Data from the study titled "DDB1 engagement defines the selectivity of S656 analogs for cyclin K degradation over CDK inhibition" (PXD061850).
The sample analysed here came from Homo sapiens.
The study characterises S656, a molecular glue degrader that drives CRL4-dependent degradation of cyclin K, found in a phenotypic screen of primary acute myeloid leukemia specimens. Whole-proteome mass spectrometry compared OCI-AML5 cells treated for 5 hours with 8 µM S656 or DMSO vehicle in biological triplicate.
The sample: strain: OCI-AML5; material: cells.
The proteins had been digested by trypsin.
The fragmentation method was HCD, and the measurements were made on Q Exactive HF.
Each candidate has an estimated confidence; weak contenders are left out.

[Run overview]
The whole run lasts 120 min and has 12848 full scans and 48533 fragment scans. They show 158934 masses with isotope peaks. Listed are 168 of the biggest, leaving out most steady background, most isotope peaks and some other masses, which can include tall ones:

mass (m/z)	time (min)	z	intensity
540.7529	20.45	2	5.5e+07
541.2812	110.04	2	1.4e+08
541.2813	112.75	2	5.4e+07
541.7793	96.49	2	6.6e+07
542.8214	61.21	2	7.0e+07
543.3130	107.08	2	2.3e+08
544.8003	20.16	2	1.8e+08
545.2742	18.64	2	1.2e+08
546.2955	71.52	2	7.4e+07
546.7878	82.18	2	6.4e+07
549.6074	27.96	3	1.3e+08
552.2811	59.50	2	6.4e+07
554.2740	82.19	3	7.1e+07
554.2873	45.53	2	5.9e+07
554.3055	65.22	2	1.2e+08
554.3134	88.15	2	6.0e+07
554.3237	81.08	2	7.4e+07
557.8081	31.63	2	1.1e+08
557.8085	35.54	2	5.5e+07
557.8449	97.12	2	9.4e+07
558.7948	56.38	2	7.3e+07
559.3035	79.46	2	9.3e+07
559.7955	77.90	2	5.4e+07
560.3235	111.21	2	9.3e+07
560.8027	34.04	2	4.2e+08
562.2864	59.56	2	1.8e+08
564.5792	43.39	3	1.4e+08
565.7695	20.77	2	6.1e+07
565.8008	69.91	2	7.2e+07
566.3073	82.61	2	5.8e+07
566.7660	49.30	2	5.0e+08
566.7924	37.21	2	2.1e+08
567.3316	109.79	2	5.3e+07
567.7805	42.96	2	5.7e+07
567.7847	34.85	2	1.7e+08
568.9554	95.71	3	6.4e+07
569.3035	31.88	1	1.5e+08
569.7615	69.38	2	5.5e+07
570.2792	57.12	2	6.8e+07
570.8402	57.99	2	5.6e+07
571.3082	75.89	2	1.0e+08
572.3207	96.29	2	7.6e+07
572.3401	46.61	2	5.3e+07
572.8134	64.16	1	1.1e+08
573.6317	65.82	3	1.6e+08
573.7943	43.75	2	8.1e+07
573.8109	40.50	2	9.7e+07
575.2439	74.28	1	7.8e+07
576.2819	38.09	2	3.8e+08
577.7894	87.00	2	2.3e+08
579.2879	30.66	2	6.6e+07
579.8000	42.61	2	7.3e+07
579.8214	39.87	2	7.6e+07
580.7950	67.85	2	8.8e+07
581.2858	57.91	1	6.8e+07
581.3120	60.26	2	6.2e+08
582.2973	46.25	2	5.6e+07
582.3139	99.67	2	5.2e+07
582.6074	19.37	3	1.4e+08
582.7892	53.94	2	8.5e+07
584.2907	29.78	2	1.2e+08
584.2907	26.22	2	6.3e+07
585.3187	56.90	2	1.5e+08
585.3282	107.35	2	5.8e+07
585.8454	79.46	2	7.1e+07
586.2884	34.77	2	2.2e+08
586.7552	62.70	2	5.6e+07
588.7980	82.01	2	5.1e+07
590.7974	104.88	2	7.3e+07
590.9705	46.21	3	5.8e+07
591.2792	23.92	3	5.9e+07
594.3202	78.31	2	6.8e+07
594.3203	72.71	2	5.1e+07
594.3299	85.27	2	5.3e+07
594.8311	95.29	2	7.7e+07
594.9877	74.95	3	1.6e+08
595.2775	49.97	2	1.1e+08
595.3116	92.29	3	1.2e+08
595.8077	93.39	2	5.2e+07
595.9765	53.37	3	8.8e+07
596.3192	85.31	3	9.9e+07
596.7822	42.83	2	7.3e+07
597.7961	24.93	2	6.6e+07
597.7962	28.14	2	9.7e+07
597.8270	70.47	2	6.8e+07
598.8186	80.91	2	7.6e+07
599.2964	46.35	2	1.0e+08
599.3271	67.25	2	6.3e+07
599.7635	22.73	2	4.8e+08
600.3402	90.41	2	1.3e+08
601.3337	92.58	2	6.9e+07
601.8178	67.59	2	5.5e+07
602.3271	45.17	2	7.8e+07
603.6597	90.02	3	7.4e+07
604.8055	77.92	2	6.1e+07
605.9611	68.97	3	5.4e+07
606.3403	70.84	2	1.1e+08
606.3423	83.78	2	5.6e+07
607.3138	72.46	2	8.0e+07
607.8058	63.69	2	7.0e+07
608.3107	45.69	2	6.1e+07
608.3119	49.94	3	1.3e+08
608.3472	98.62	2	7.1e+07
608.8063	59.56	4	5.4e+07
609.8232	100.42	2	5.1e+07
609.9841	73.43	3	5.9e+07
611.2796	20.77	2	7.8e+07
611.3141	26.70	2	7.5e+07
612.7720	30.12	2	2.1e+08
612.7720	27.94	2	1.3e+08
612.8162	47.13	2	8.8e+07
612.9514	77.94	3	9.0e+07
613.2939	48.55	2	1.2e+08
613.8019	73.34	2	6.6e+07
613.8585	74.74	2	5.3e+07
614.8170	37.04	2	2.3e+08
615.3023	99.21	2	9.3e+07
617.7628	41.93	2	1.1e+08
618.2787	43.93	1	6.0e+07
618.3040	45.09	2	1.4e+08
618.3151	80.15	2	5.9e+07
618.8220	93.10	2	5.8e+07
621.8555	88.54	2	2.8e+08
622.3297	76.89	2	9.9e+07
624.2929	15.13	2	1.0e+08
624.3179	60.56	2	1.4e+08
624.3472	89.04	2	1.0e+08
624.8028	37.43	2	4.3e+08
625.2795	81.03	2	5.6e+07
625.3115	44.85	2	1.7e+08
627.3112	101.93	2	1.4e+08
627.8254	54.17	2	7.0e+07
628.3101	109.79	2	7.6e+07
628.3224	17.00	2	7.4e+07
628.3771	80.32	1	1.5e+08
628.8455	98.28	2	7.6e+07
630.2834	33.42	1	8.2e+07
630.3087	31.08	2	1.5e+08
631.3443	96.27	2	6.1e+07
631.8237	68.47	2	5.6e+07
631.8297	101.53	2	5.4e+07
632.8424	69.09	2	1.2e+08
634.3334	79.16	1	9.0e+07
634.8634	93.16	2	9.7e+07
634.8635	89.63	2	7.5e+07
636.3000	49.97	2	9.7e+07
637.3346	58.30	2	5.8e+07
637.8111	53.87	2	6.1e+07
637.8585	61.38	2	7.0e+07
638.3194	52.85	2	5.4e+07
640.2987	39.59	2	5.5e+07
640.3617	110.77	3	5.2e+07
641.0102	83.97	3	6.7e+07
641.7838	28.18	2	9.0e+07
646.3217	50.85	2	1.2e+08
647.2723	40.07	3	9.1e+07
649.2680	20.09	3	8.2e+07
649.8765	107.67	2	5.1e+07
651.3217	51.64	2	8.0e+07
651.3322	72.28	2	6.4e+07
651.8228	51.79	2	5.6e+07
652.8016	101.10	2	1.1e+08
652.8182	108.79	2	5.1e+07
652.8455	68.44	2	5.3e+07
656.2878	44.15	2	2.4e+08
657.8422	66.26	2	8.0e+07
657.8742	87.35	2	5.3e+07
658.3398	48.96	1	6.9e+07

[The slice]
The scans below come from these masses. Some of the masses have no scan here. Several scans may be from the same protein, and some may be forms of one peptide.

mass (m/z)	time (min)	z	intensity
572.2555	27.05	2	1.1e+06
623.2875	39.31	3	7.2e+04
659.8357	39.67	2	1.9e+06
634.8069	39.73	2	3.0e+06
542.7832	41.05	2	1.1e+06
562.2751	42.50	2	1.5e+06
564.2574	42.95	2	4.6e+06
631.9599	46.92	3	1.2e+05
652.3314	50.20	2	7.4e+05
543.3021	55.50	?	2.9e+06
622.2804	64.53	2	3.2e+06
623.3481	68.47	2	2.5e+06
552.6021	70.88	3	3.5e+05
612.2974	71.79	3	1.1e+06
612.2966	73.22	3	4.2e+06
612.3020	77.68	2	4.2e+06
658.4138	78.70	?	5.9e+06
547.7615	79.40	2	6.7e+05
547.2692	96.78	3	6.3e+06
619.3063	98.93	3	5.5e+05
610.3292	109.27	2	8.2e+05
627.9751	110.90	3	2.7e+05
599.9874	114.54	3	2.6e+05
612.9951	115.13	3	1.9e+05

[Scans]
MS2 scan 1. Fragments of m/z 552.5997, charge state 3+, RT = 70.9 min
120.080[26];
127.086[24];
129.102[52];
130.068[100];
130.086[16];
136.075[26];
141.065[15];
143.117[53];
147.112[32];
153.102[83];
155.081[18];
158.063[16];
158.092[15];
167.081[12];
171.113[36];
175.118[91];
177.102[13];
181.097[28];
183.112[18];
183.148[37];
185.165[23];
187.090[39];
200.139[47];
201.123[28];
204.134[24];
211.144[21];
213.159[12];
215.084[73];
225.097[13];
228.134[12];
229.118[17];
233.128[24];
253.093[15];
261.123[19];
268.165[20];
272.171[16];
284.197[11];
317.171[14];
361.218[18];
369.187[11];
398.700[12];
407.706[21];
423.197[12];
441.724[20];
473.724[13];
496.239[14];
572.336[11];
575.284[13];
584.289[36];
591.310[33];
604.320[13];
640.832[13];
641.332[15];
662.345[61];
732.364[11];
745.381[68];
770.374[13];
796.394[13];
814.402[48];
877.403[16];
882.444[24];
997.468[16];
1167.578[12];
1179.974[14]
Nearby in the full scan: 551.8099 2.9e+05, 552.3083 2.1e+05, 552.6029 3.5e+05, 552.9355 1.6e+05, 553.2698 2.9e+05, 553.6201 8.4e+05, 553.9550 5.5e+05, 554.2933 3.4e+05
Best hit: (+26)-MGPLGLDHM(ox)ASSIER, weak
From: Heterogeneous nuclear ribonucleoprotein M (HNRNPM, P52272), if the peptide is right
Matched peaks:
- 130.068: a(1)
- 158.063: b(1)
- 158.092: y(1)-NH3
- 175.118: y(1)
- 187.090: a(2)
- 215.084: b(2)
- 268.165: internal GPL
- 284.197: internal LGL
- 423.197: internal GLDH
- 441.724: y(8)-CH4SO^2
- 473.724: y(8)^2
- 591.310: y(5)
- 662.345: y(6)
- 745.381: y(7)-CH4SO
- 882.444: y(8)-CH4SO
- 997.468: y(9)-CH4SO
- 1167.578: y(11)-CH4SO

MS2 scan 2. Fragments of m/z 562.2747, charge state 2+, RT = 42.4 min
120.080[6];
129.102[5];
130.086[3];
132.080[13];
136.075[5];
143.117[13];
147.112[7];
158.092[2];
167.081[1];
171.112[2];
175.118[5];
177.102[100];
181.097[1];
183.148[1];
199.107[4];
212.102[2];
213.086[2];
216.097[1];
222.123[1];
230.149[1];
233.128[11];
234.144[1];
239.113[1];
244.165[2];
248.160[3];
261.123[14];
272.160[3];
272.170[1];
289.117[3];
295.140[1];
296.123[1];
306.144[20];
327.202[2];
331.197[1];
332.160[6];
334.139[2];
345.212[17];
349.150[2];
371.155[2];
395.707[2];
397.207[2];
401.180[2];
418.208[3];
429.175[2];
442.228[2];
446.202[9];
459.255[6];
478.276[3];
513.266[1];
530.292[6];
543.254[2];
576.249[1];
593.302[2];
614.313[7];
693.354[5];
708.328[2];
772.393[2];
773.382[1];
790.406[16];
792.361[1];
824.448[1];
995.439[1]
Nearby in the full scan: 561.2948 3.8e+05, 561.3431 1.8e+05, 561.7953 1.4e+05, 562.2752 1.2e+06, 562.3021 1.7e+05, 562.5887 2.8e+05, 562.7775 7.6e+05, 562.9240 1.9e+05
Best hit: (cam)-FEPYANPTK, moderate
From: Heterogeneous nuclear ribonucleoprotein M (HNRNPM, P52272), if the peptide is right
Matched peaks:
- 120.080: F immonium
- 129.102: y(1)-H2O
- 130.086: y(1)-NH3
- 136.075: Y immonium
- 147.112: y(1)
- 171.112: internal PT-CO
- 177.102: a(1)
- 181.097: internal PT-H2O
- 199.107: internal PT
- 212.102: internal NP
- 230.149: y(2)-H2O
- 233.128: internal PY-CO
- 248.160: y(2)
- 261.123: internal PY
- 306.144: a(2)
- 327.202: y(3)-H2O
- 332.160: internal PYA
- 334.139: b(2)
- 345.212: y(3)
- 349.150: internal YAN
- 395.707: y(7)^2
- 442.228: y(4)-NH3
- 446.202: internal PYAN
- 459.255: y(4)
- 513.266: y(5)-NH3
- 530.292: y(5)
- 543.254: internal PYANP
- 576.249: b(4)-H2O
- 693.354: y(6)
- 772.393: y(7)-H2O
- 773.382: y(7)-NH3
- 790.406: y(7)

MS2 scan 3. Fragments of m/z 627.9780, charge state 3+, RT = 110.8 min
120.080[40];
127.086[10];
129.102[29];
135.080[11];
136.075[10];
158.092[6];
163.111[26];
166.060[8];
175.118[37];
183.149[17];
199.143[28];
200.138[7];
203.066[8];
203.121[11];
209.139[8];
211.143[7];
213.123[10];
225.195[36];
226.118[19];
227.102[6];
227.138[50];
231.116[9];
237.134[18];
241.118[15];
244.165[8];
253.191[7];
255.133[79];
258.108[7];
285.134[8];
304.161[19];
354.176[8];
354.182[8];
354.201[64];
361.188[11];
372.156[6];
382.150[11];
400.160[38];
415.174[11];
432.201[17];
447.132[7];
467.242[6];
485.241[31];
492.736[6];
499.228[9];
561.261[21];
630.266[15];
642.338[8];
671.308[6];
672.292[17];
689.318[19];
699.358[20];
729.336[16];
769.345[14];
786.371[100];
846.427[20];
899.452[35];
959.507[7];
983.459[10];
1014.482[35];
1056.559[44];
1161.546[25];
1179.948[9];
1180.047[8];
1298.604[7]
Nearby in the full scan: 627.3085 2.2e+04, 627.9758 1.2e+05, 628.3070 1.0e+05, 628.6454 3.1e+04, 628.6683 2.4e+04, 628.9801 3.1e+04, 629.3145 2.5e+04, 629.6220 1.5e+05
Best hit: (+26)-IDVMVHFDLPQQEER, strong
From: ATPase family AAA domain-containing protein 3B (ATAD3B, Q5T9A4)
Matched peaks:
- 120.080: F immonium
- 158.092: y(1)-NH3
- 175.118: y(1)
- 183.149: internal LP-CO
- 203.121: internal VM-CO
- 209.139: internal VH-CO
- 211.143: internal LP
- 226.118: internal PQ
- 227.138: a(2)
- 231.116: internal VM
- 237.134: internal VH
- 255.133: b(2)
- 258.108: internal QE
- 285.134: internal HF
- 304.161: y(2)
- 354.176: internal PQQ
- 354.201: b(3)
- 361.188: b(6)^2
- 400.160: internal HFD
- 467.242: internal VMVH
- 485.241: b(4)
- 499.228: y(8)-NH3^2
- 561.261: y(4)
- 671.308: y(5)-H2O
- 672.292: y(5)-NH3
- 689.318: y(5)
- 769.345: y(6)-NH3
- 786.371: y(6)
- 899.452: y(7)
- 983.459: b(8)
- 1014.482: y(8)
- 1161.546: y(9)
- 1298.604: y(10)

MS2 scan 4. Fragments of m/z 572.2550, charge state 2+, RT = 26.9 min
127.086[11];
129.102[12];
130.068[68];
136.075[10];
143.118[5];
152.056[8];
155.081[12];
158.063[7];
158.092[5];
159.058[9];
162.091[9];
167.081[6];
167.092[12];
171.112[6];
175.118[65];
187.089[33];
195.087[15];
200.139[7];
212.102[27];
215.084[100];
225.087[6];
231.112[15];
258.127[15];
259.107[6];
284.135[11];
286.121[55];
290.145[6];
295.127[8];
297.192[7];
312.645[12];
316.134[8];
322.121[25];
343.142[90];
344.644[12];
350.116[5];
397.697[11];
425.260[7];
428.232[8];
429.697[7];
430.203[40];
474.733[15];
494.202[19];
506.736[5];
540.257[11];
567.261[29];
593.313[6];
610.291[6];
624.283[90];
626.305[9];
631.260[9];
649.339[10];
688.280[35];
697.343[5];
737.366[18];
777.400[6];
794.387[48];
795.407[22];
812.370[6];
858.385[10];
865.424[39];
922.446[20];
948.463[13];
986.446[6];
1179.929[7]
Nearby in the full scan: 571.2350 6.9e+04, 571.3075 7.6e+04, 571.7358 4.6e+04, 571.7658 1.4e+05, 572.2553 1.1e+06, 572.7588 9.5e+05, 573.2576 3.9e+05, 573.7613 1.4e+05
Best hit: (+26)-MGAGLGHGM(ox)DR, strong
From: Heterogeneous nuclear ribonucleoprotein M (HNRNPM, P52272)
Matched peaks:
- 130.068: a(1)
- 143.118: internal GL-CO
- 158.063: b(1)
- 158.092: y(1)-NH3
- 167.092: internal GH-CO
- 171.112: internal GL
- 175.118: y(1)
- 187.089: a(2)
- 195.087: internal GH
- 215.084: b(2)
- 258.127: a(3)
- 284.135: y(5)-CH4SO^2
- 286.121: b(3)
- 290.145: y(2)
- 312.645: y(6)-CH4SO^2
- 316.134: y(5)^2
- 343.142: b(4)
- 344.644: y(6)^2
- 397.697: y(8)-CH4SO^2
- 429.697: y(8)^2
- 430.203: y(4)-CH4SO
- 494.202: y(4)
- 540.257: precursor-CH4SO^2
- 567.261: y(5)-CH4SO
- 624.283: y(6)-CH4SO
- 631.260: y(5)
- 688.280: y(6)
- 737.366: y(7)-CH4SO
- 794.387: y(8)-CH4SO
- 858.385: y(8)
- 865.424: y(9)-CH4SO
- 922.446: y(10)-CH4SO
- 986.446: y(10)

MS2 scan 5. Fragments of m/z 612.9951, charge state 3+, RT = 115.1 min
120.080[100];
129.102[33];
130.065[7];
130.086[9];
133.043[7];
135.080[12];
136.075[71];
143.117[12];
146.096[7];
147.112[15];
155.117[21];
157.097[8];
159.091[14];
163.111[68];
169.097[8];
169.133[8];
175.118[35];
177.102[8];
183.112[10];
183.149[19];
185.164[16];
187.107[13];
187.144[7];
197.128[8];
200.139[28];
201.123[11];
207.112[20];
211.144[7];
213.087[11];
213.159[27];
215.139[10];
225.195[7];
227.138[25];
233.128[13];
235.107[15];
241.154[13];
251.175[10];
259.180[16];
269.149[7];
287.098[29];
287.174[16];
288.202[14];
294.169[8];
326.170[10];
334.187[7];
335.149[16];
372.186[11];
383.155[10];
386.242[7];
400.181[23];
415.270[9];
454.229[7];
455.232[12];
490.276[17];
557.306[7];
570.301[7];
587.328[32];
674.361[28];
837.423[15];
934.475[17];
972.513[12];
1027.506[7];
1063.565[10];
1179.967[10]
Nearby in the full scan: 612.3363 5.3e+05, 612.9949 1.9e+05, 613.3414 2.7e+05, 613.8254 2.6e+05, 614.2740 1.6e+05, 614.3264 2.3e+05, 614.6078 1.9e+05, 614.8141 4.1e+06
Best hit: (+26)-LKFPIDYPYSPPAFR, strong
From: Ubiquitin-conjugating enzyme E2 R1 (CDC34, P49427)
Matched peaks:
- 120.080: F immonium
- 136.075: Y immonium
- 175.118: y(1)
- 251.175: b(2)-NH3
- 294.169: y(5)^2
- 326.170: internal PID
- 415.270: b(3)
- 490.276: y(4)
- 570.301: y(5)-NH3
- 587.328: y(5)
- 674.361: y(6)
- 837.423: y(7)
- 934.475: y(8)

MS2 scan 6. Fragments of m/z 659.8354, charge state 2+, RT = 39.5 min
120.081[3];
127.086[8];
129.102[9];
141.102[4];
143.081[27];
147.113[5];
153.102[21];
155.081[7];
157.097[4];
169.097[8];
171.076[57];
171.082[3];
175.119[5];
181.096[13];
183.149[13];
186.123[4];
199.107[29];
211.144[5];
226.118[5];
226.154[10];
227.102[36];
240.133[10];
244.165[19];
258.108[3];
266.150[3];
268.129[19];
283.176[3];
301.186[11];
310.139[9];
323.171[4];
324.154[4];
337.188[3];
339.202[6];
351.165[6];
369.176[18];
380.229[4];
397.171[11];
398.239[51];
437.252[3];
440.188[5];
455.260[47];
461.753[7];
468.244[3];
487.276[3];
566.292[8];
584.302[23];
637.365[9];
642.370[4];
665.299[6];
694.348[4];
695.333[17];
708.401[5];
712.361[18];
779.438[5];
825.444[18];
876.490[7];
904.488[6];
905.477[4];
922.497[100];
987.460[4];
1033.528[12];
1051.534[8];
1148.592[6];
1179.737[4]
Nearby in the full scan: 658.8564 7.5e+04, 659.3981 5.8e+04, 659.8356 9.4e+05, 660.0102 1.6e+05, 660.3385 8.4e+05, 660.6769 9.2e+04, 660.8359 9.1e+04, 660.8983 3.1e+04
Best hit: (+26)-SGPEPLQEGPGPK, strong
From: Coronin-7 (CORO7, P57737)
Matched peaks:
- 127.086: internal GP-CO
- 129.102: y(1)-H2O
- 143.081: a(2)
- 147.113: y(1)
- 155.081: internal GP
- 171.076: b(2)
- 183.149: internal PL-CO
- 199.107: internal PE-CO
- 211.144: internal PL
- 226.154: y(2)-H2O
- 227.102: internal PE
- 240.133: a(3)
- 244.165: y(2)
- 258.108: internal QE
- 268.129: b(3)
- 283.176: y(3)-H2O
- 301.186: y(3)
- 324.154: internal PEP
- 339.202: internal PLQ
- 369.176: a(4)
- 380.229: y(4)-H2O
- 397.171: b(4)
- 398.239: y(4)
- 455.260: y(5)
- 461.753: y(9)^2
- 468.244: internal EPLQ
- 566.292: y(6)-H2O
- 584.302: y(6)
- 694.348: y(7)-H2O
- 695.333: y(7)-NH3
- 712.361: y(7)
- 825.444: y(8)
- 904.488: y(9)-H2O
- 905.477: y(9)-NH3
- 922.497: y(9)
- 1033.528: y(10)-H2O
- 1051.534: y(10)
- 1148.592: y(11)

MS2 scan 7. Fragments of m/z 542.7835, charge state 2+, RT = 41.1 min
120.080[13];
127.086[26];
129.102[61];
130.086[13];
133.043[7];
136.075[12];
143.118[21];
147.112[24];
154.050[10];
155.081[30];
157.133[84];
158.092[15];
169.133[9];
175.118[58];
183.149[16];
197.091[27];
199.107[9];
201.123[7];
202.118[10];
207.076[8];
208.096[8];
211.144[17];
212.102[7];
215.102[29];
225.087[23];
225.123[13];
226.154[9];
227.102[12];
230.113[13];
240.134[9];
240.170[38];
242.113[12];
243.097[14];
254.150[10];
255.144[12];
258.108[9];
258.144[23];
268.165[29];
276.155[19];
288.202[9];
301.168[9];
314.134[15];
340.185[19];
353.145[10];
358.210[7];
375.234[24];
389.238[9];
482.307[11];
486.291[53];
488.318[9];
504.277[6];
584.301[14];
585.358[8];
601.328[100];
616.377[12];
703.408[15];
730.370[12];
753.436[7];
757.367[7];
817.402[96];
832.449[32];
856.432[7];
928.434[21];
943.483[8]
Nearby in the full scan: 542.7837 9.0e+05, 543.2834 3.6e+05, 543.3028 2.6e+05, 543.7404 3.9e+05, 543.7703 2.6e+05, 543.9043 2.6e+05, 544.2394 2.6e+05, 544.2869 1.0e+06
Best hit: (+26)-LQSEPESIR, strong
From: Clathrin light chain A (CLTA, P09496)
Matched peaks:
- 158.092: y(1)-NH3
- 175.118: y(1)
- 240.170: a(2)
- 268.165: b(2)
- 288.202: y(2)
- 301.168: y(5)^2
- 314.134: internal SEP
- 358.210: y(3)-NH3
- 375.234: y(3)
- 504.277: y(4)
- 584.301: y(5)-NH3
- 601.328: y(5)
- 730.370: y(6)
- 817.402: y(7)
- 928.434: y(8)-NH3

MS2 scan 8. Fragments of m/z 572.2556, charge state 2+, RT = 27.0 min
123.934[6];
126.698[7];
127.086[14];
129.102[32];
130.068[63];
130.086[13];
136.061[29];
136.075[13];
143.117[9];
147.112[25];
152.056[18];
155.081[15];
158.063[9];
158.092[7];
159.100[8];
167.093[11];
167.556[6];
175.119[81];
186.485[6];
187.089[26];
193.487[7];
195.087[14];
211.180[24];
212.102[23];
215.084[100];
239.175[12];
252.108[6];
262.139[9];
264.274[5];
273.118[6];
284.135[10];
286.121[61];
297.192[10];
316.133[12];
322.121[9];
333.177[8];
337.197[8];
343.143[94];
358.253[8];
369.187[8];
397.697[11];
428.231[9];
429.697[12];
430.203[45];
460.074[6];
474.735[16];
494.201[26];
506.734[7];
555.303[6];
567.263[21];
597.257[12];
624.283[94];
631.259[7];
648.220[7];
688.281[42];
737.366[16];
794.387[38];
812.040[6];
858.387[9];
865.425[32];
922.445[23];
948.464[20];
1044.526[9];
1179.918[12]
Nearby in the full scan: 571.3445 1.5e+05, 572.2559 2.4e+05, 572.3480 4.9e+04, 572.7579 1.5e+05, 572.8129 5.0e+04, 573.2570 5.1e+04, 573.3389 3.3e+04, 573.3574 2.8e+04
Same precursor as scan 4 and at about the same time. Recurring here: that scan's b(4), y(1), y(4), y(5), y(5)^2, y(6), y(8) and y(8)^2.
Best hit: (+26)-MGAGLGHGM(ox)DR, strong
From: Heterogeneous nuclear ribonucleoprotein M (HNRNPM, P52272)
Matched peaks:
- 130.068: a(1)
- 158.063: b(1)
- 158.092: y(1)-NH3
- 167.093: internal GH-CO
- 175.119: y(1)
- 187.089: a(2)
- 195.087: internal GH
- 215.084: b(2)
- 252.108: internal GHG
- 273.118: y(2)-NH3
- 284.135: y(5)-CH4SO^2
- 286.121: b(3)
- 316.133: y(5)^2
- 343.143: b(4)
- 397.697: y(8)-CH4SO^2
- 429.697: y(8)^2
- 430.203: y(4)-CH4SO
- 494.201: y(4)
- 567.263: y(5)-CH4SO
- 624.283: y(6)-CH4SO
- 631.259: y(5)
- 688.281: y(6)
- 737.366: y(7)-CH4SO
- 794.387: y(8)-CH4SO
- 858.387: y(8)
- 865.425: y(9)-CH4SO
- 922.445: y(10)-CH4SO

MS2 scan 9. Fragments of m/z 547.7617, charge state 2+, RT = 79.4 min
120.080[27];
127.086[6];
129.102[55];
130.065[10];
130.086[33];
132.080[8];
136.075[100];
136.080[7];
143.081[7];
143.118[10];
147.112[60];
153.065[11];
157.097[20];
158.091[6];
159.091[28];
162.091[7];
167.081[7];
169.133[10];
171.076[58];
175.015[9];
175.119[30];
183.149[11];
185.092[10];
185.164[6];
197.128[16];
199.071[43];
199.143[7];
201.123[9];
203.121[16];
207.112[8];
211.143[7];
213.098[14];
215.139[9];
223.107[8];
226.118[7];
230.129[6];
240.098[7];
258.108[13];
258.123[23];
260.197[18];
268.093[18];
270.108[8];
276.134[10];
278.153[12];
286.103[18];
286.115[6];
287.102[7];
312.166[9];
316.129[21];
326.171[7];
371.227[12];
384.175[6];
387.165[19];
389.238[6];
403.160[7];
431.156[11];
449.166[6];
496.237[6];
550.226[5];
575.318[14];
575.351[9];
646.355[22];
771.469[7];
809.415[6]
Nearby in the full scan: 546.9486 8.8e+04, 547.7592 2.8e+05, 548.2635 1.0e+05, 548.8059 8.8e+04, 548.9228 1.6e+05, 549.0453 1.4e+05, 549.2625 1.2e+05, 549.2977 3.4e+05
Best hit: (+26)-DGSYAWEIK, strong
From: LRP chaperone MESD (MESD, Q14696)
Matched peaks:
- 129.102: y(1)-H2O
- 130.086: y(1)-NH3
- 136.075: Y immonium
- 147.112: y(1)
- 159.091: W immonium
- 171.076: a(2)
- 199.071: b(2)
- 230.129: internal AW-CO
- 258.108: a(3)
- 258.123: internal AW
- 260.197: y(2)
- 268.093: b(3)-H2O
- 286.103: b(3)
- 316.129: internal WE
- 371.227: y(3)-H2O
- 387.165: internal AWE
- 389.238: y(3)
- 431.156: b(4)-H2O
- 449.166: b(4)
- 550.226: internal YAWE
- 575.318: y(4)
- 646.355: y(5)
- 809.415: y(6)

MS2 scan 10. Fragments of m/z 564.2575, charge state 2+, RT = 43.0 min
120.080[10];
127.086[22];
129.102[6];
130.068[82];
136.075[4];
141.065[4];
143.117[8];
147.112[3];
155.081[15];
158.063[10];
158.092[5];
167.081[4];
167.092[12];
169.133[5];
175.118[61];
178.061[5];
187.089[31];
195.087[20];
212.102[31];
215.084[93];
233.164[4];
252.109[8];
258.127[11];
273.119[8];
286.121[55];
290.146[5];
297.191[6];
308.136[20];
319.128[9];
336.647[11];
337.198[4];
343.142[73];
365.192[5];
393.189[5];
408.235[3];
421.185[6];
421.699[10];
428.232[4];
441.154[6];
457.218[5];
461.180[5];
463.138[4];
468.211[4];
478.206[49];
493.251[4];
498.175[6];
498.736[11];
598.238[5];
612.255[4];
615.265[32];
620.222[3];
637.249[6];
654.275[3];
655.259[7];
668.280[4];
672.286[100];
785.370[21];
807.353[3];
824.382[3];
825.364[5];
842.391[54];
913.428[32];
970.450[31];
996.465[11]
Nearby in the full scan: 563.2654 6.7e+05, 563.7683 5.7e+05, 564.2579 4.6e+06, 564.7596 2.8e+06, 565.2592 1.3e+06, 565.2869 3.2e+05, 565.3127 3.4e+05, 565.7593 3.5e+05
Relative to scan 4, the neutral mass is about 15.99 Da lighter. The peaks in common include that scan's b(1), b(2), b(3), b(4), y(1) and y(2). Shifted by that mass, divided by the ion's charge: that scan's y(4) to 478.206, y(5) to 615.265, y(5)^2 to 308.136, y(6) to 672.286, y(6)^2 to 336.647.
Best hit: (+26)-MGAGLGHGMDR, strong
From: Heterogeneous nuclear ribonucleoprotein M (HNRNPM, P52272)
Matched peaks:
- 130.068: a(1)
- 158.063: b(1)
- 158.092: y(1)-NH3
- 167.092: internal GH-CO
- 175.118: y(1)
- 187.089: a(2)
- 195.087: internal GH
- 215.084: b(2)
- 252.109: internal GHG
- 258.127: a(3)
- 273.119: y(2)-NH3
- 286.121: b(3)
- 290.146: y(2)
- 308.136: y(5)^2
- 336.647: y(6)^2
- 343.142: b(4)
- 365.192: internal GLGH
- 393.189: y(7)^2
- 421.185: y(3)
- 421.699: y(8)^2
- 441.154: internal HGMD
- 457.218: y(9)^2
- 461.180: y(4)-NH3
- 478.206: y(4)
- 598.238: y(5)-NH3
- 615.265: y(5)
- 654.275: y(6)-H2O
- 655.259: y(6)-NH3
- 672.286: y(6)
- 785.370: y(7)
- 824.382: y(8)-H2O
- 825.364: y(8)-NH3
- 842.391: y(8)
- 913.428: y(9)
- 970.450: y(10)

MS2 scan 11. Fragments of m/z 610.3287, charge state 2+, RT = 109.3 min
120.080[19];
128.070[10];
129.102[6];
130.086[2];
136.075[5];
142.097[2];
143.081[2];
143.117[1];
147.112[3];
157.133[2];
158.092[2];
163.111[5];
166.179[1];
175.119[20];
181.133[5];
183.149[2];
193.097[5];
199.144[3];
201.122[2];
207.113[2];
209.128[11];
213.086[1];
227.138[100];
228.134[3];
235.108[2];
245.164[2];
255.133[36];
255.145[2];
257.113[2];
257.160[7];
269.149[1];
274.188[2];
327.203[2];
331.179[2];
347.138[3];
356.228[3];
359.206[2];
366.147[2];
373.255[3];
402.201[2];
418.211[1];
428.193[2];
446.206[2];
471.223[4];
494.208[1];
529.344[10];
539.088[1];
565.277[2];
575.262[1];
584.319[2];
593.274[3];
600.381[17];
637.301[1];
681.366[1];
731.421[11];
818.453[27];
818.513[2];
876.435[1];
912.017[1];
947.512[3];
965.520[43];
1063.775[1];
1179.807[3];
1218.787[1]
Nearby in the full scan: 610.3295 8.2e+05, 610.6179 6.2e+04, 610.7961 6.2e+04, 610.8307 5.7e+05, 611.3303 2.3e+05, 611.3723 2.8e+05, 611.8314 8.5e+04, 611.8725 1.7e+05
Best hit: (+26)-EVFSMAGVVVR, strong
From: Heterogeneous nuclear ribonucleoprotein M (HNRNPM, P52272)
Matched peaks:
- 120.080: F immonium
- 128.070: a(1)
- 158.092: y(1)-NH3
- 175.119: y(1)
- 199.144: internal VV
- 207.113: internal FS-CO
- 227.138: a(2)
- 228.134: internal AGV
- 235.108: internal FS
- 255.133: b(2)
- 257.160: y(2)-NH3
- 274.188: y(2)
- 327.203: internal AGVV
- 347.138: internal SMAG
- 356.228: y(3)-NH3
- 366.147: internal FSM
- 373.255: y(3)
- 402.201: b(3)
- 471.223: b(4)-H2O
- 529.344: y(5)
- 600.381: y(6)
- 731.421: y(7)
- 818.453: y(8)
- 947.512: y(9)-H2O
- 965.520: y(9)

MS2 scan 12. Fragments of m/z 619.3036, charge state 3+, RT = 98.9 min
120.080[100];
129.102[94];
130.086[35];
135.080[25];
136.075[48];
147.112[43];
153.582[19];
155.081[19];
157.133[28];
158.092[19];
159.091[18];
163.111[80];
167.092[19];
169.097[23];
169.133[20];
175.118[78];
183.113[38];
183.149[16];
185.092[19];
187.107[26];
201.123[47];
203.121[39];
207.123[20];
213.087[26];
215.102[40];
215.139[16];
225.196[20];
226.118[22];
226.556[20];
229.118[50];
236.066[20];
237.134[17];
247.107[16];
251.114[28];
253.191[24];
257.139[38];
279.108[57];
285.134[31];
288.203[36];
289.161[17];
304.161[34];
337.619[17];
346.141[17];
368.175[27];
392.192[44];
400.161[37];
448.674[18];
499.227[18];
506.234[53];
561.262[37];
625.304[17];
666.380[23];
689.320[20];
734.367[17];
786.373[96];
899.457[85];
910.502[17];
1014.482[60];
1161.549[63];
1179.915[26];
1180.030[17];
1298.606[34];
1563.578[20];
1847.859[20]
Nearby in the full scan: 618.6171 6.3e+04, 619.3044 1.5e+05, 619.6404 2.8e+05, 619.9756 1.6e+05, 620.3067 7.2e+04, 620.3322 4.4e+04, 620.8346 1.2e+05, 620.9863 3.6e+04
Compared with scan 3, the neutral mass is about 26.02 Da lighter. Recurring here: scan 3's y(2), y(4), y(5), y(6), y(7), y(8), y(9) and y(10).
Best hit: IDVMVHFDLPQQEER, very strong
From: ATPase family AAA domain-containing protein 3B (ATAD3B, Q5T9A4)
Matched peaks:
- 120.080: F immonium
- 158.092: y(1)-NH3
- 175.118: y(1)
- 201.123: a(2)
- 229.118: b(2)
- 304.161: y(2)
- 346.141: internal DVM
- 368.175: internal MVH
- 400.161: internal HFD
- 499.227: y(8)-NH3^2
- 561.262: y(4)
- 689.320: y(5)
- 786.373: y(6)
- 899.457: y(7)
- 1014.482: y(8)
- 1161.549: y(9)
- 1298.606: y(10)

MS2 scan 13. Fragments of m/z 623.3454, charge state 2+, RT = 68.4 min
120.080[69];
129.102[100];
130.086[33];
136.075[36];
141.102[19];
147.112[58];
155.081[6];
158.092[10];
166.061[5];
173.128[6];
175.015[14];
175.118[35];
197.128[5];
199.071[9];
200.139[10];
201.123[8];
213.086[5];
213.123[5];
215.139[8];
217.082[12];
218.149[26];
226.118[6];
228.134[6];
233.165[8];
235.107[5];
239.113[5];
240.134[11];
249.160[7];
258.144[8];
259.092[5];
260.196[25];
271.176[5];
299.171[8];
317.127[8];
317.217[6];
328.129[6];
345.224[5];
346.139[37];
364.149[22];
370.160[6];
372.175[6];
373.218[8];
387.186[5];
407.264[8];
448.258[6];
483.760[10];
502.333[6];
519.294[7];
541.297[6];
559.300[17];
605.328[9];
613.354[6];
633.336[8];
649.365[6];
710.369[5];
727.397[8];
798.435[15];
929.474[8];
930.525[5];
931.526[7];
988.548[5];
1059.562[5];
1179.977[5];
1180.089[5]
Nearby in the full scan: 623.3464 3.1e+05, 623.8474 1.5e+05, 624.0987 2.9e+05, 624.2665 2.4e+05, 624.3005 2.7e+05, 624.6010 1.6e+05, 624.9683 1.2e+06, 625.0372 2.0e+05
Best hit: KEELLNAMVAK, very strong
From: Coronin-7 (CORO7, P57737)
Matched peaks:
- 129.102: y(1)-H2O
- 130.086: y(1)-NH3
- 147.112: y(1)
- 200.139: y(2)-H2O
- 201.123: y(2)-NH3
- 218.149: y(2)
- 240.134: b(2)-H2O
- 258.144: b(2)
- 299.171: internal LNA
- 317.127: internal NAM
- 317.217: y(3)
- 370.160: b(3)-NH3
- 372.175: internal EEL
- 387.186: b(3)
- 448.258: y(4)
- 519.294: y(5)
- 559.300: y(10)^2
- 613.354: b(5)
- 633.336: y(6)
- 710.369: b(6)-NH3
- 727.397: b(6)
- 798.435: b(7)
- 929.474: b(8)
- 988.548: y(9)

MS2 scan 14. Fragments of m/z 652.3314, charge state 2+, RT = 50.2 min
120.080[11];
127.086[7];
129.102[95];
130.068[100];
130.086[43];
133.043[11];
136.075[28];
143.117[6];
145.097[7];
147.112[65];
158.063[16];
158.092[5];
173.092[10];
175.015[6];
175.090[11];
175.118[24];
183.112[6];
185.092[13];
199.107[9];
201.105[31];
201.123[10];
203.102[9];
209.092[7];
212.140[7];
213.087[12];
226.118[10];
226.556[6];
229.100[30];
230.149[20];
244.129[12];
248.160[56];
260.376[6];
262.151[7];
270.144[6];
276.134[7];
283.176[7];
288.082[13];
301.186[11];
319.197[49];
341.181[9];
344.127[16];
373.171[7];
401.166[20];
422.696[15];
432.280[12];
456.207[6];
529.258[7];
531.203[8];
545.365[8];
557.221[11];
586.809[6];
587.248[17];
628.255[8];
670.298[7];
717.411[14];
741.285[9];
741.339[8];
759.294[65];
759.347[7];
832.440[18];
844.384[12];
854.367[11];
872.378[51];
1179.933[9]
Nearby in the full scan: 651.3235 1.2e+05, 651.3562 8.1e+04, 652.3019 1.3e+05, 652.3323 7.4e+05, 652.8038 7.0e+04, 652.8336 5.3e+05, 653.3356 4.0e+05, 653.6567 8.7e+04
Best hit: (+26)-MADKDGDLIATK, strong
From: Calumenin (CALU, O43852)
Matched peaks:
- 129.102: y(1)-H2O
- 130.068: a(1)
- 130.086: y(1)-NH3
- 145.097: internal AT-CO
- 147.112: y(1)
- 158.063: b(1)
- 173.092: internal AT
- 201.105: a(2)
- 229.100: b(2)
- 230.149: y(2)-H2O
- 244.129: internal DK
- 248.160: y(2)
- 288.082: internal DGD
- 301.186: y(3)-H2O
- 319.197: y(3)
- 344.127: b(3)
- 401.166: internal DGDL
- 432.280: y(4)
- 545.365: y(5)
- 587.248: b(5)
- 717.411: y(7)
- 741.285: b(7)-H2O
- 759.294: b(7)
- 832.440: y(8)
- 844.384: a(8)
- 854.367: b(8)-H2O
- 872.378: b(8)

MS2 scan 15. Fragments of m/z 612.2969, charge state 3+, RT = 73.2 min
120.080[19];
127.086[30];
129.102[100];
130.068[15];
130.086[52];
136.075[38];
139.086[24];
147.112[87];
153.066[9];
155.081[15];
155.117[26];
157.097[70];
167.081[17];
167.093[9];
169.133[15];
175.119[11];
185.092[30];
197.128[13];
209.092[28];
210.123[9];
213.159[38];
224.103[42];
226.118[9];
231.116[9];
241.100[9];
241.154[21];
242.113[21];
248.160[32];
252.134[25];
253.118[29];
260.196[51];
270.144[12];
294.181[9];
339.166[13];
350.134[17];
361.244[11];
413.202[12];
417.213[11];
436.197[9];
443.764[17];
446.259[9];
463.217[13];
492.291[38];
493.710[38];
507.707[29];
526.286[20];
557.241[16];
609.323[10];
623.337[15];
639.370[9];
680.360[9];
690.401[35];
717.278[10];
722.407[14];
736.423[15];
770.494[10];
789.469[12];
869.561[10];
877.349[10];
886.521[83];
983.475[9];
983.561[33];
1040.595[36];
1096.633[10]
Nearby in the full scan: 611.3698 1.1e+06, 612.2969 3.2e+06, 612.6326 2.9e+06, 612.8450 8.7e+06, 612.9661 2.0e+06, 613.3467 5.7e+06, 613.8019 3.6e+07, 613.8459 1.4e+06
Best hit: (+26)-DKFNEC(cam)GHVLYADIK, strong
From: Heterogeneous nuclear ribonucleoprotein M (HNRNPM, P52272)
Matched peaks:
- 120.080: F immonium
- 129.102: y(1)-H2O
- 130.086: y(1)-NH3
- 136.075: Y immonium
- 147.112: y(1)
- 252.134: b(2)-H2O
- 253.118: b(2)-NH3
- 260.196: y(2)
- 270.144: b(2)
- 350.134: internal YAD
- 417.213: b(3)
- 446.259: y(4)
- 463.217: internal LYAD
- 507.707: b(8)^2
- 557.241: b(9)^2
- 609.323: y(5)
- 722.407: y(6)
- 877.349: b(7)

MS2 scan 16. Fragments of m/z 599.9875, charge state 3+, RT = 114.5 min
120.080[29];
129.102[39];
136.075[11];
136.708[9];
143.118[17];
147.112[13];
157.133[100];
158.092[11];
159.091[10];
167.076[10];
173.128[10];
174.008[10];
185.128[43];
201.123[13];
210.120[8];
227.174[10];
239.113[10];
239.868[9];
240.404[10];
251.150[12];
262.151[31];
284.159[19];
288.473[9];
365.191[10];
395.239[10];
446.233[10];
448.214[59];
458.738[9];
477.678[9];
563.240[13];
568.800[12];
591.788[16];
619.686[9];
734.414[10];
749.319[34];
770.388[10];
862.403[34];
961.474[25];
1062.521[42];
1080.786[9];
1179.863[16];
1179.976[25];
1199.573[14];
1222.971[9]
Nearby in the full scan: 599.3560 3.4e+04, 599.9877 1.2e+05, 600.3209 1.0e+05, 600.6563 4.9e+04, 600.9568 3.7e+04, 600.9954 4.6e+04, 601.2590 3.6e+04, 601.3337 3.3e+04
Best hit: ALLSTLHTVLWDGESR, very strong
From: Cyclin-G-associated kinase (GAK, O14976)
Matched peaks:
- 157.133: a(2)
- 158.092: y(1)-NH3
- 159.091: W immonium
- 173.128: internal LS-CO
- 185.128: b(2)
- 201.123: internal LS
- 227.174: internal LL
- 239.113: internal HT
- 251.150: internal LH
- 262.151: y(2)
- 448.214: y(4)
- 563.240: y(5)
- 749.319: y(6)
- 862.403: y(7)
- 961.474: y(8)
- 1062.521: y(9)
- 1199.573: y(10)

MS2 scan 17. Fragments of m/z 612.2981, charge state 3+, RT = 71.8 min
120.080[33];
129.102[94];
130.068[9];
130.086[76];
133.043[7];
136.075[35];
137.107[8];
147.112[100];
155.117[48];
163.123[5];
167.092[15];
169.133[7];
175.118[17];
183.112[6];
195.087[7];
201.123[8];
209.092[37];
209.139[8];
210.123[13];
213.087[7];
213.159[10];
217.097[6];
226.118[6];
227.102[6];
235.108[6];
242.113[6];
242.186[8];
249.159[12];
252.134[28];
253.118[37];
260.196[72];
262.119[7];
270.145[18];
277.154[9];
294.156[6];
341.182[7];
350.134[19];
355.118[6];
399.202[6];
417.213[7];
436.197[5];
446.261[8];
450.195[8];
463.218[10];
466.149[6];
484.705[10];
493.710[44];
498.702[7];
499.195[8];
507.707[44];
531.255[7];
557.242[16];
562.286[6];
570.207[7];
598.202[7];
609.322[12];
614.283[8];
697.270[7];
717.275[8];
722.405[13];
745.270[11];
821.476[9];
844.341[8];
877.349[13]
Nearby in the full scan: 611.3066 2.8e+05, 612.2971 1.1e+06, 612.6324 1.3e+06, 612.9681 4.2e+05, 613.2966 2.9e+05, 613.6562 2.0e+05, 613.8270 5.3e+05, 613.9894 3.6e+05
Same precursor as scan 15. Shared peaks include that scan's b(7), b(8)^2, b(9)^2, y(1), y(2), y(4), y(5) and y(6).
Best hit: (+26)-DKFNEC(cam)GHVLYADIK, strong
From: Heterogeneous nuclear ribonucleoprotein M (HNRNPM, P52272)
Matched peaks:
- 120.080: F immonium
- 129.102: y(1)-H2O
- 130.086: y(1)-NH3
- 133.043: C(cam) immonium
- 136.075: Y immonium
- 147.112: y(1)
- 167.092: internal GH-CO
- 195.087: internal GH
- 213.159: internal VL
- 235.108: internal YA
- 242.186: y(2)-H2O
- 249.159: internal LY-CO
- 252.134: b(2)-H2O
- 253.118: b(2)-NH3
- 260.196: y(2)
- 262.119: internal FN
- 270.145: b(2)
- 277.154: internal LY
- 294.156: internal GHV
- 350.134: internal YAD
- 355.118: internal C(cam)GH
- 399.202: b(3)-H2O
- 417.213: b(3)
- 446.261: y(4)
- 463.218: internal LYAD
- 498.702: b(8)-H2O^2
- 499.195: b(8)-NH3^2
- 507.707: b(8)^2
- 531.255: b(4)
- 557.242: b(9)^2
- 609.322: y(5)
- 722.405: y(6)
- 821.476: y(7)
- 877.349: b(7)

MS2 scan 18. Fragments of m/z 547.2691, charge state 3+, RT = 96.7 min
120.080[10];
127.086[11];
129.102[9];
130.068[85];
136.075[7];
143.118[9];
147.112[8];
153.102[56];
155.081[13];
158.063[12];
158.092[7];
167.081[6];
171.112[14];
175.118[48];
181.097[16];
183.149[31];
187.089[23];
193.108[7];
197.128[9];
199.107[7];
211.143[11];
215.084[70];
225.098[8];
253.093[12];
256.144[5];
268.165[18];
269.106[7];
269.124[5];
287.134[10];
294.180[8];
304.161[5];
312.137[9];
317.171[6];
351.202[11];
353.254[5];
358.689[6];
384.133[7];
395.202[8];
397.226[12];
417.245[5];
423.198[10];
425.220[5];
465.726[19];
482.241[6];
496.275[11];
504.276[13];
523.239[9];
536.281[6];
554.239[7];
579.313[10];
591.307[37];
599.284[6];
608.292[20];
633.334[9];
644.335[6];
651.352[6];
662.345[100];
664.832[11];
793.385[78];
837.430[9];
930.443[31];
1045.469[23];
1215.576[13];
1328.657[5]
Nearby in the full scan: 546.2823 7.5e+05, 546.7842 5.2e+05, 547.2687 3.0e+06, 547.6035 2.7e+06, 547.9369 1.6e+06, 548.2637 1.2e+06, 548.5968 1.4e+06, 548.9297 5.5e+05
Best hit: (+26)-MGPLGLDHMASSIER, strong
From: Heterogeneous nuclear ribonucleoprotein M (HNRNPM, P52272)
Matched peaks:
- 127.086: internal GP-CO
- 130.068: a(1)
- 143.118: internal LG-CO
- 155.081: internal GP
- 158.063: b(1)
- 158.092: y(1)-NH3
- 171.112: internal LG
- 175.118: y(1)
- 183.149: internal PL-CO
- 187.089: a(2)
- 211.143: internal PL
- 215.084: b(2)
- 225.098: internal DH-CO
- 253.093: internal DH
- 268.165: internal GPL
- 269.106: internal HM
- 287.134: y(2)-NH3
- 304.161: y(2)
- 312.137: b(3)
- 384.133: internal DHM
- 397.226: a(4)
- 417.245: y(3)
- 423.198: internal GLDH
- 425.220: b(4)
- 465.726: y(8)^2
- 482.241: b(5)
- 496.275: internal PLGLD
- 504.276: y(4)
- 523.239: y(9)^2
- 591.307: y(5)
- 599.284: y(11)-H2O^2
- 608.292: y(11)^2
- 633.334: internal PLGLDH
- 644.335: y(6)-H2O
- 662.345: y(6)
- 664.832: y(12)^2
- 793.385: y(7)
- 930.443: y(8)
- 1045.469: y(9)
- 1215.576: y(11)
- 1328.657: y(12)

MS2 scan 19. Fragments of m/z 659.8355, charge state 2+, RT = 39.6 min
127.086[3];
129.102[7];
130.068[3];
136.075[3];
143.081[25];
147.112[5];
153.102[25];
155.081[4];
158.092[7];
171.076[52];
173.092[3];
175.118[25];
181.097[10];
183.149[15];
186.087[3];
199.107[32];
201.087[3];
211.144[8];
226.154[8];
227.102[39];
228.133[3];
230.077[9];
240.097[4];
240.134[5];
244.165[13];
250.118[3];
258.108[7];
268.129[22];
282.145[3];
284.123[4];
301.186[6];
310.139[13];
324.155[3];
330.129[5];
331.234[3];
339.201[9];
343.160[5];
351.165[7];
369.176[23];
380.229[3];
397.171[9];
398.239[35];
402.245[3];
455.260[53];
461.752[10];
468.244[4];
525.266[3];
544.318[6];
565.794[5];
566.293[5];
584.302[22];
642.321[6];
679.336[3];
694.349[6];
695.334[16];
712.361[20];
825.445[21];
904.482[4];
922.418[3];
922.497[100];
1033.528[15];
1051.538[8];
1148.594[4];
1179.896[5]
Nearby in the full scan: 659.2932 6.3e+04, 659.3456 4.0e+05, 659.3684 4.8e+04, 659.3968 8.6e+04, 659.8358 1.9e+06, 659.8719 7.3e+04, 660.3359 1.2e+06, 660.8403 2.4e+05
The same precursor as scan 6 and at about the same time. Recurring here: scan 6's y(5), y(6), y(7), y(8), y(9), y(9)^2, y(10) and y(11).
Best hit: (+26)-SGPEPLQEGPGPK, strong
From: Coronin-7 (CORO7, P57737)
Matched peaks:
- 127.086: internal GP-CO
- 129.102: y(1)-H2O
- 143.081: a(2)
- 147.112: y(1)
- 155.081: internal GP
- 171.076: b(2)
- 183.149: internal PL-CO
- 199.107: internal PE-CO
- 211.144: internal PL
- 226.154: y(2)-H2O
- 227.102: internal PE
- 240.097: internal QE-H2O
- 240.134: a(3)
- 244.165: y(2)
- 250.118: b(3)-H2O
- 258.108: internal QE
- 268.129: b(3)
- 284.123: internal GPE
- 301.186: y(3)
- 324.155: internal PEP
- 339.201: internal PLQ
- 369.176: a(4)
- 380.229: y(4)-H2O
- 397.171: b(4)
- 398.239: y(4)
- 455.260: y(5)
- 461.752: y(9)^2
- 468.244: internal EPLQ
- 525.266: internal PLQEG
- 565.794: y(11)-H2O^2
- 566.293: y(6)-H2O
- 584.302: y(6)
- 694.349: y(7)-H2O
- 695.334: y(7)-NH3
- 712.361: y(7)
- 825.445: y(8)
- 904.482: y(9)-H2O
- 922.497: y(9)
- 1033.528: y(10)-H2O
- 1051.538: y(10)
- 1148.594: y(11)

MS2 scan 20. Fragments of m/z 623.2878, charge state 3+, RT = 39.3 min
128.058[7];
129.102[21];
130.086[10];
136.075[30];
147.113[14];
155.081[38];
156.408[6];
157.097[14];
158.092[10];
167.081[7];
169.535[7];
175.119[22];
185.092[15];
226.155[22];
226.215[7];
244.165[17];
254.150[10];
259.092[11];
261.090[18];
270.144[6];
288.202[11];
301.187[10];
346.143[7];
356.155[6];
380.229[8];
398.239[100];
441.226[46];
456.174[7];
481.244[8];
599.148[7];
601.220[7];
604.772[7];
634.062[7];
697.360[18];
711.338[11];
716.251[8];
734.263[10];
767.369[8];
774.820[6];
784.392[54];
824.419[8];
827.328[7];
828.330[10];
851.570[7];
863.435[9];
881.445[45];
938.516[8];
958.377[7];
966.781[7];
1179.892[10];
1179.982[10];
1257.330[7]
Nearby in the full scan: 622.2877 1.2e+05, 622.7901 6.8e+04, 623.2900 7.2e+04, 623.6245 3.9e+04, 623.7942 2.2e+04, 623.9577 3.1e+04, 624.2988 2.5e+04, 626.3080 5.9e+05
Best hit: MEEESGAPGVPSGNGAPGPK, strong
From: Heterogeneous nuclear ribonucleoprotein M (HNRNPM, P52272)
Matched peaks:
- 129.102: y(1)-H2O
- 130.086: y(1)-NH3
- 147.113: y(1)
- 155.081: internal PG
- 157.097: internal GV
- 167.081: internal PS-H2O
- 185.092: internal PS
- 226.155: y(2)-H2O
- 244.165: y(2)
- 254.150: internal PGV
- 259.092: internal EE
- 261.090: b(2)
- 301.187: y(3)
- 356.155: internal PSGN
- 380.229: y(4)-H2O
- 398.239: y(4)
- 441.226: y(10)^2
- 697.360: y(8)
- 716.251: b(7)-H2O
- 734.263: b(7)
- 767.369: y(9)-NH3
- 784.392: y(9)
- 863.435: y(10)-H2O
- 881.445: y(10)

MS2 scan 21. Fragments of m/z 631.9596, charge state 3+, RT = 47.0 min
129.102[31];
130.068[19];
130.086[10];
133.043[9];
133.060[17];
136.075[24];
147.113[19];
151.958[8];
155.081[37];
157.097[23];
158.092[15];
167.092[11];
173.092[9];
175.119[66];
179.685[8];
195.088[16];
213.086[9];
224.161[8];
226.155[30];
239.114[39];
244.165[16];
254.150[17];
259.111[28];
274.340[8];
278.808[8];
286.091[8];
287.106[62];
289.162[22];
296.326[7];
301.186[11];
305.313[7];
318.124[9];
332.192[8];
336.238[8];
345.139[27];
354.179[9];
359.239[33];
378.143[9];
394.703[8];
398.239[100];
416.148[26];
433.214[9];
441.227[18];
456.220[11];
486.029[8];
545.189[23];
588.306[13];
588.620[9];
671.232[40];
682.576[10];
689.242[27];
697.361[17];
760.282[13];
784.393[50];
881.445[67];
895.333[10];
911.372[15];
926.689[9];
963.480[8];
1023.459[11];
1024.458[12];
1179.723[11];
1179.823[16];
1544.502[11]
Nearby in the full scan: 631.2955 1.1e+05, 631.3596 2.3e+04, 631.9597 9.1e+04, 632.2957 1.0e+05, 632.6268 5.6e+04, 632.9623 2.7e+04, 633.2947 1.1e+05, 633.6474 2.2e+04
Compared with scan 20, the neutral mass is about 26.02 Da heavier. Recurring here: scan 20's y(1), y(2), y(3), y(4), y(8), y(9), y(10) and y(10)^2. Moved by the same mass: that scan's b(2) to 287.106, b(7) to 760.282.
Best hit: (+26)-MEEESGAPGVPSGNGAPGPK, strong
From: Heterogeneous nuclear ribonucleoprotein M (HNRNPM, P52272)
Matched peaks:
- 129.102: y(1)-H2O
- 130.068: a(1)
- 130.086: y(1)-NH3
- 147.113: y(1)
- 155.081: internal PG
- 157.097: internal GV
- 226.155: y(2)-H2O
- 244.165: y(2)
- 254.150: internal PGV
- 259.111: a(2)
- 287.106: b(2)
- 301.186: y(3)
- 345.139: internal ESGA
- 398.239: y(4)
- 416.148: b(3)
- 441.227: y(10)^2
- 545.189: b(4)
- 671.232: b(6)-H2O
- 689.242: b(6)
- 697.361: y(8)
- 760.282: b(7)
- 784.393: y(9)
- 881.445: y(10)
- 963.480: y(11)-NH3

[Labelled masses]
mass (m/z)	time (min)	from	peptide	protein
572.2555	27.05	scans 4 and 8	(+26)-MGAGLGHGM(ox)DR	HNRNPM
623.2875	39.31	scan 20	MEEESGAPGVPSGNGAPGPK	HNRNPM
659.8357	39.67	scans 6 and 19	(+26)-SGPEPLQEGPGPK	CORO7
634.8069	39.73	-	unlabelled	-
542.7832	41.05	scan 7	(+26)-LQSEPESIR	CLTA
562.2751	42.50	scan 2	(cam)-FEPYANPTK (uncertain)	HNRNPM, if the peptide is right
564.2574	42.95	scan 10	(+26)-MGAGLGHGMDR	HNRNPM
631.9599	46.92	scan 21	(+26)-MEEESGAPGVPSGNGAPGPK	HNRNPM
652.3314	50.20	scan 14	(+26)-MADKDGDLIATK	CALU
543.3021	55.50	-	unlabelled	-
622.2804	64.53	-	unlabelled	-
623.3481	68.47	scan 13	KEELLNAMVAK	CORO7
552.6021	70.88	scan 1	(+26)-MGPLGLDHM(ox)ASSIER (only a guess)	HNRNPM, if the peptide is right
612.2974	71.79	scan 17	(+26)-DKFNEC(cam)GHVLYADIK	HNRNPM
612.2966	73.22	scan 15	(+26)-DKFNEC(cam)GHVLYADIK	HNRNPM
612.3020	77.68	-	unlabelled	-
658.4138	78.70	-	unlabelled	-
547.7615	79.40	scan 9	(+26)-DGSYAWEIK	MESD
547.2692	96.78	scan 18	(+26)-MGPLGLDHMASSIER	HNRNPM
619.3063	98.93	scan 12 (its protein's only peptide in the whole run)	IDVMVHFDLPQQEER	ATAD3B (rests on one peptide)
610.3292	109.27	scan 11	(+26)-EVFSMAGVVVR	HNRNPM
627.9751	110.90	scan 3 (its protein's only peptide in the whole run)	(+26)-IDVMVHFDLPQQEER	ATAD3B (rests on one peptide)
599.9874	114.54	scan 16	ALLSTLHTVLWDGESR	GAK
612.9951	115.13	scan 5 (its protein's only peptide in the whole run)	(+26)-LKFPIDYPYSPPAFR	CDC34 (rests on one peptide)

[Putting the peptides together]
- Scans 4, 8, 10, 11, 15, 17, 18, 20 and 21: 5 peptides of Heterogeneous nuclear ribonucleoprotein M (HNRNPM, P52272). These scans cover residues 18-37, 222-232, 419-429, 457-471 and 671-685 of its 730 residues. Scans 1 and 2 may belong here too.
- Scans 6, 13 and 19: 2 peptides of Coronin-7 (CORO7, P57737). These scans cover residues 668-680 and 893-903 of its 925 residues.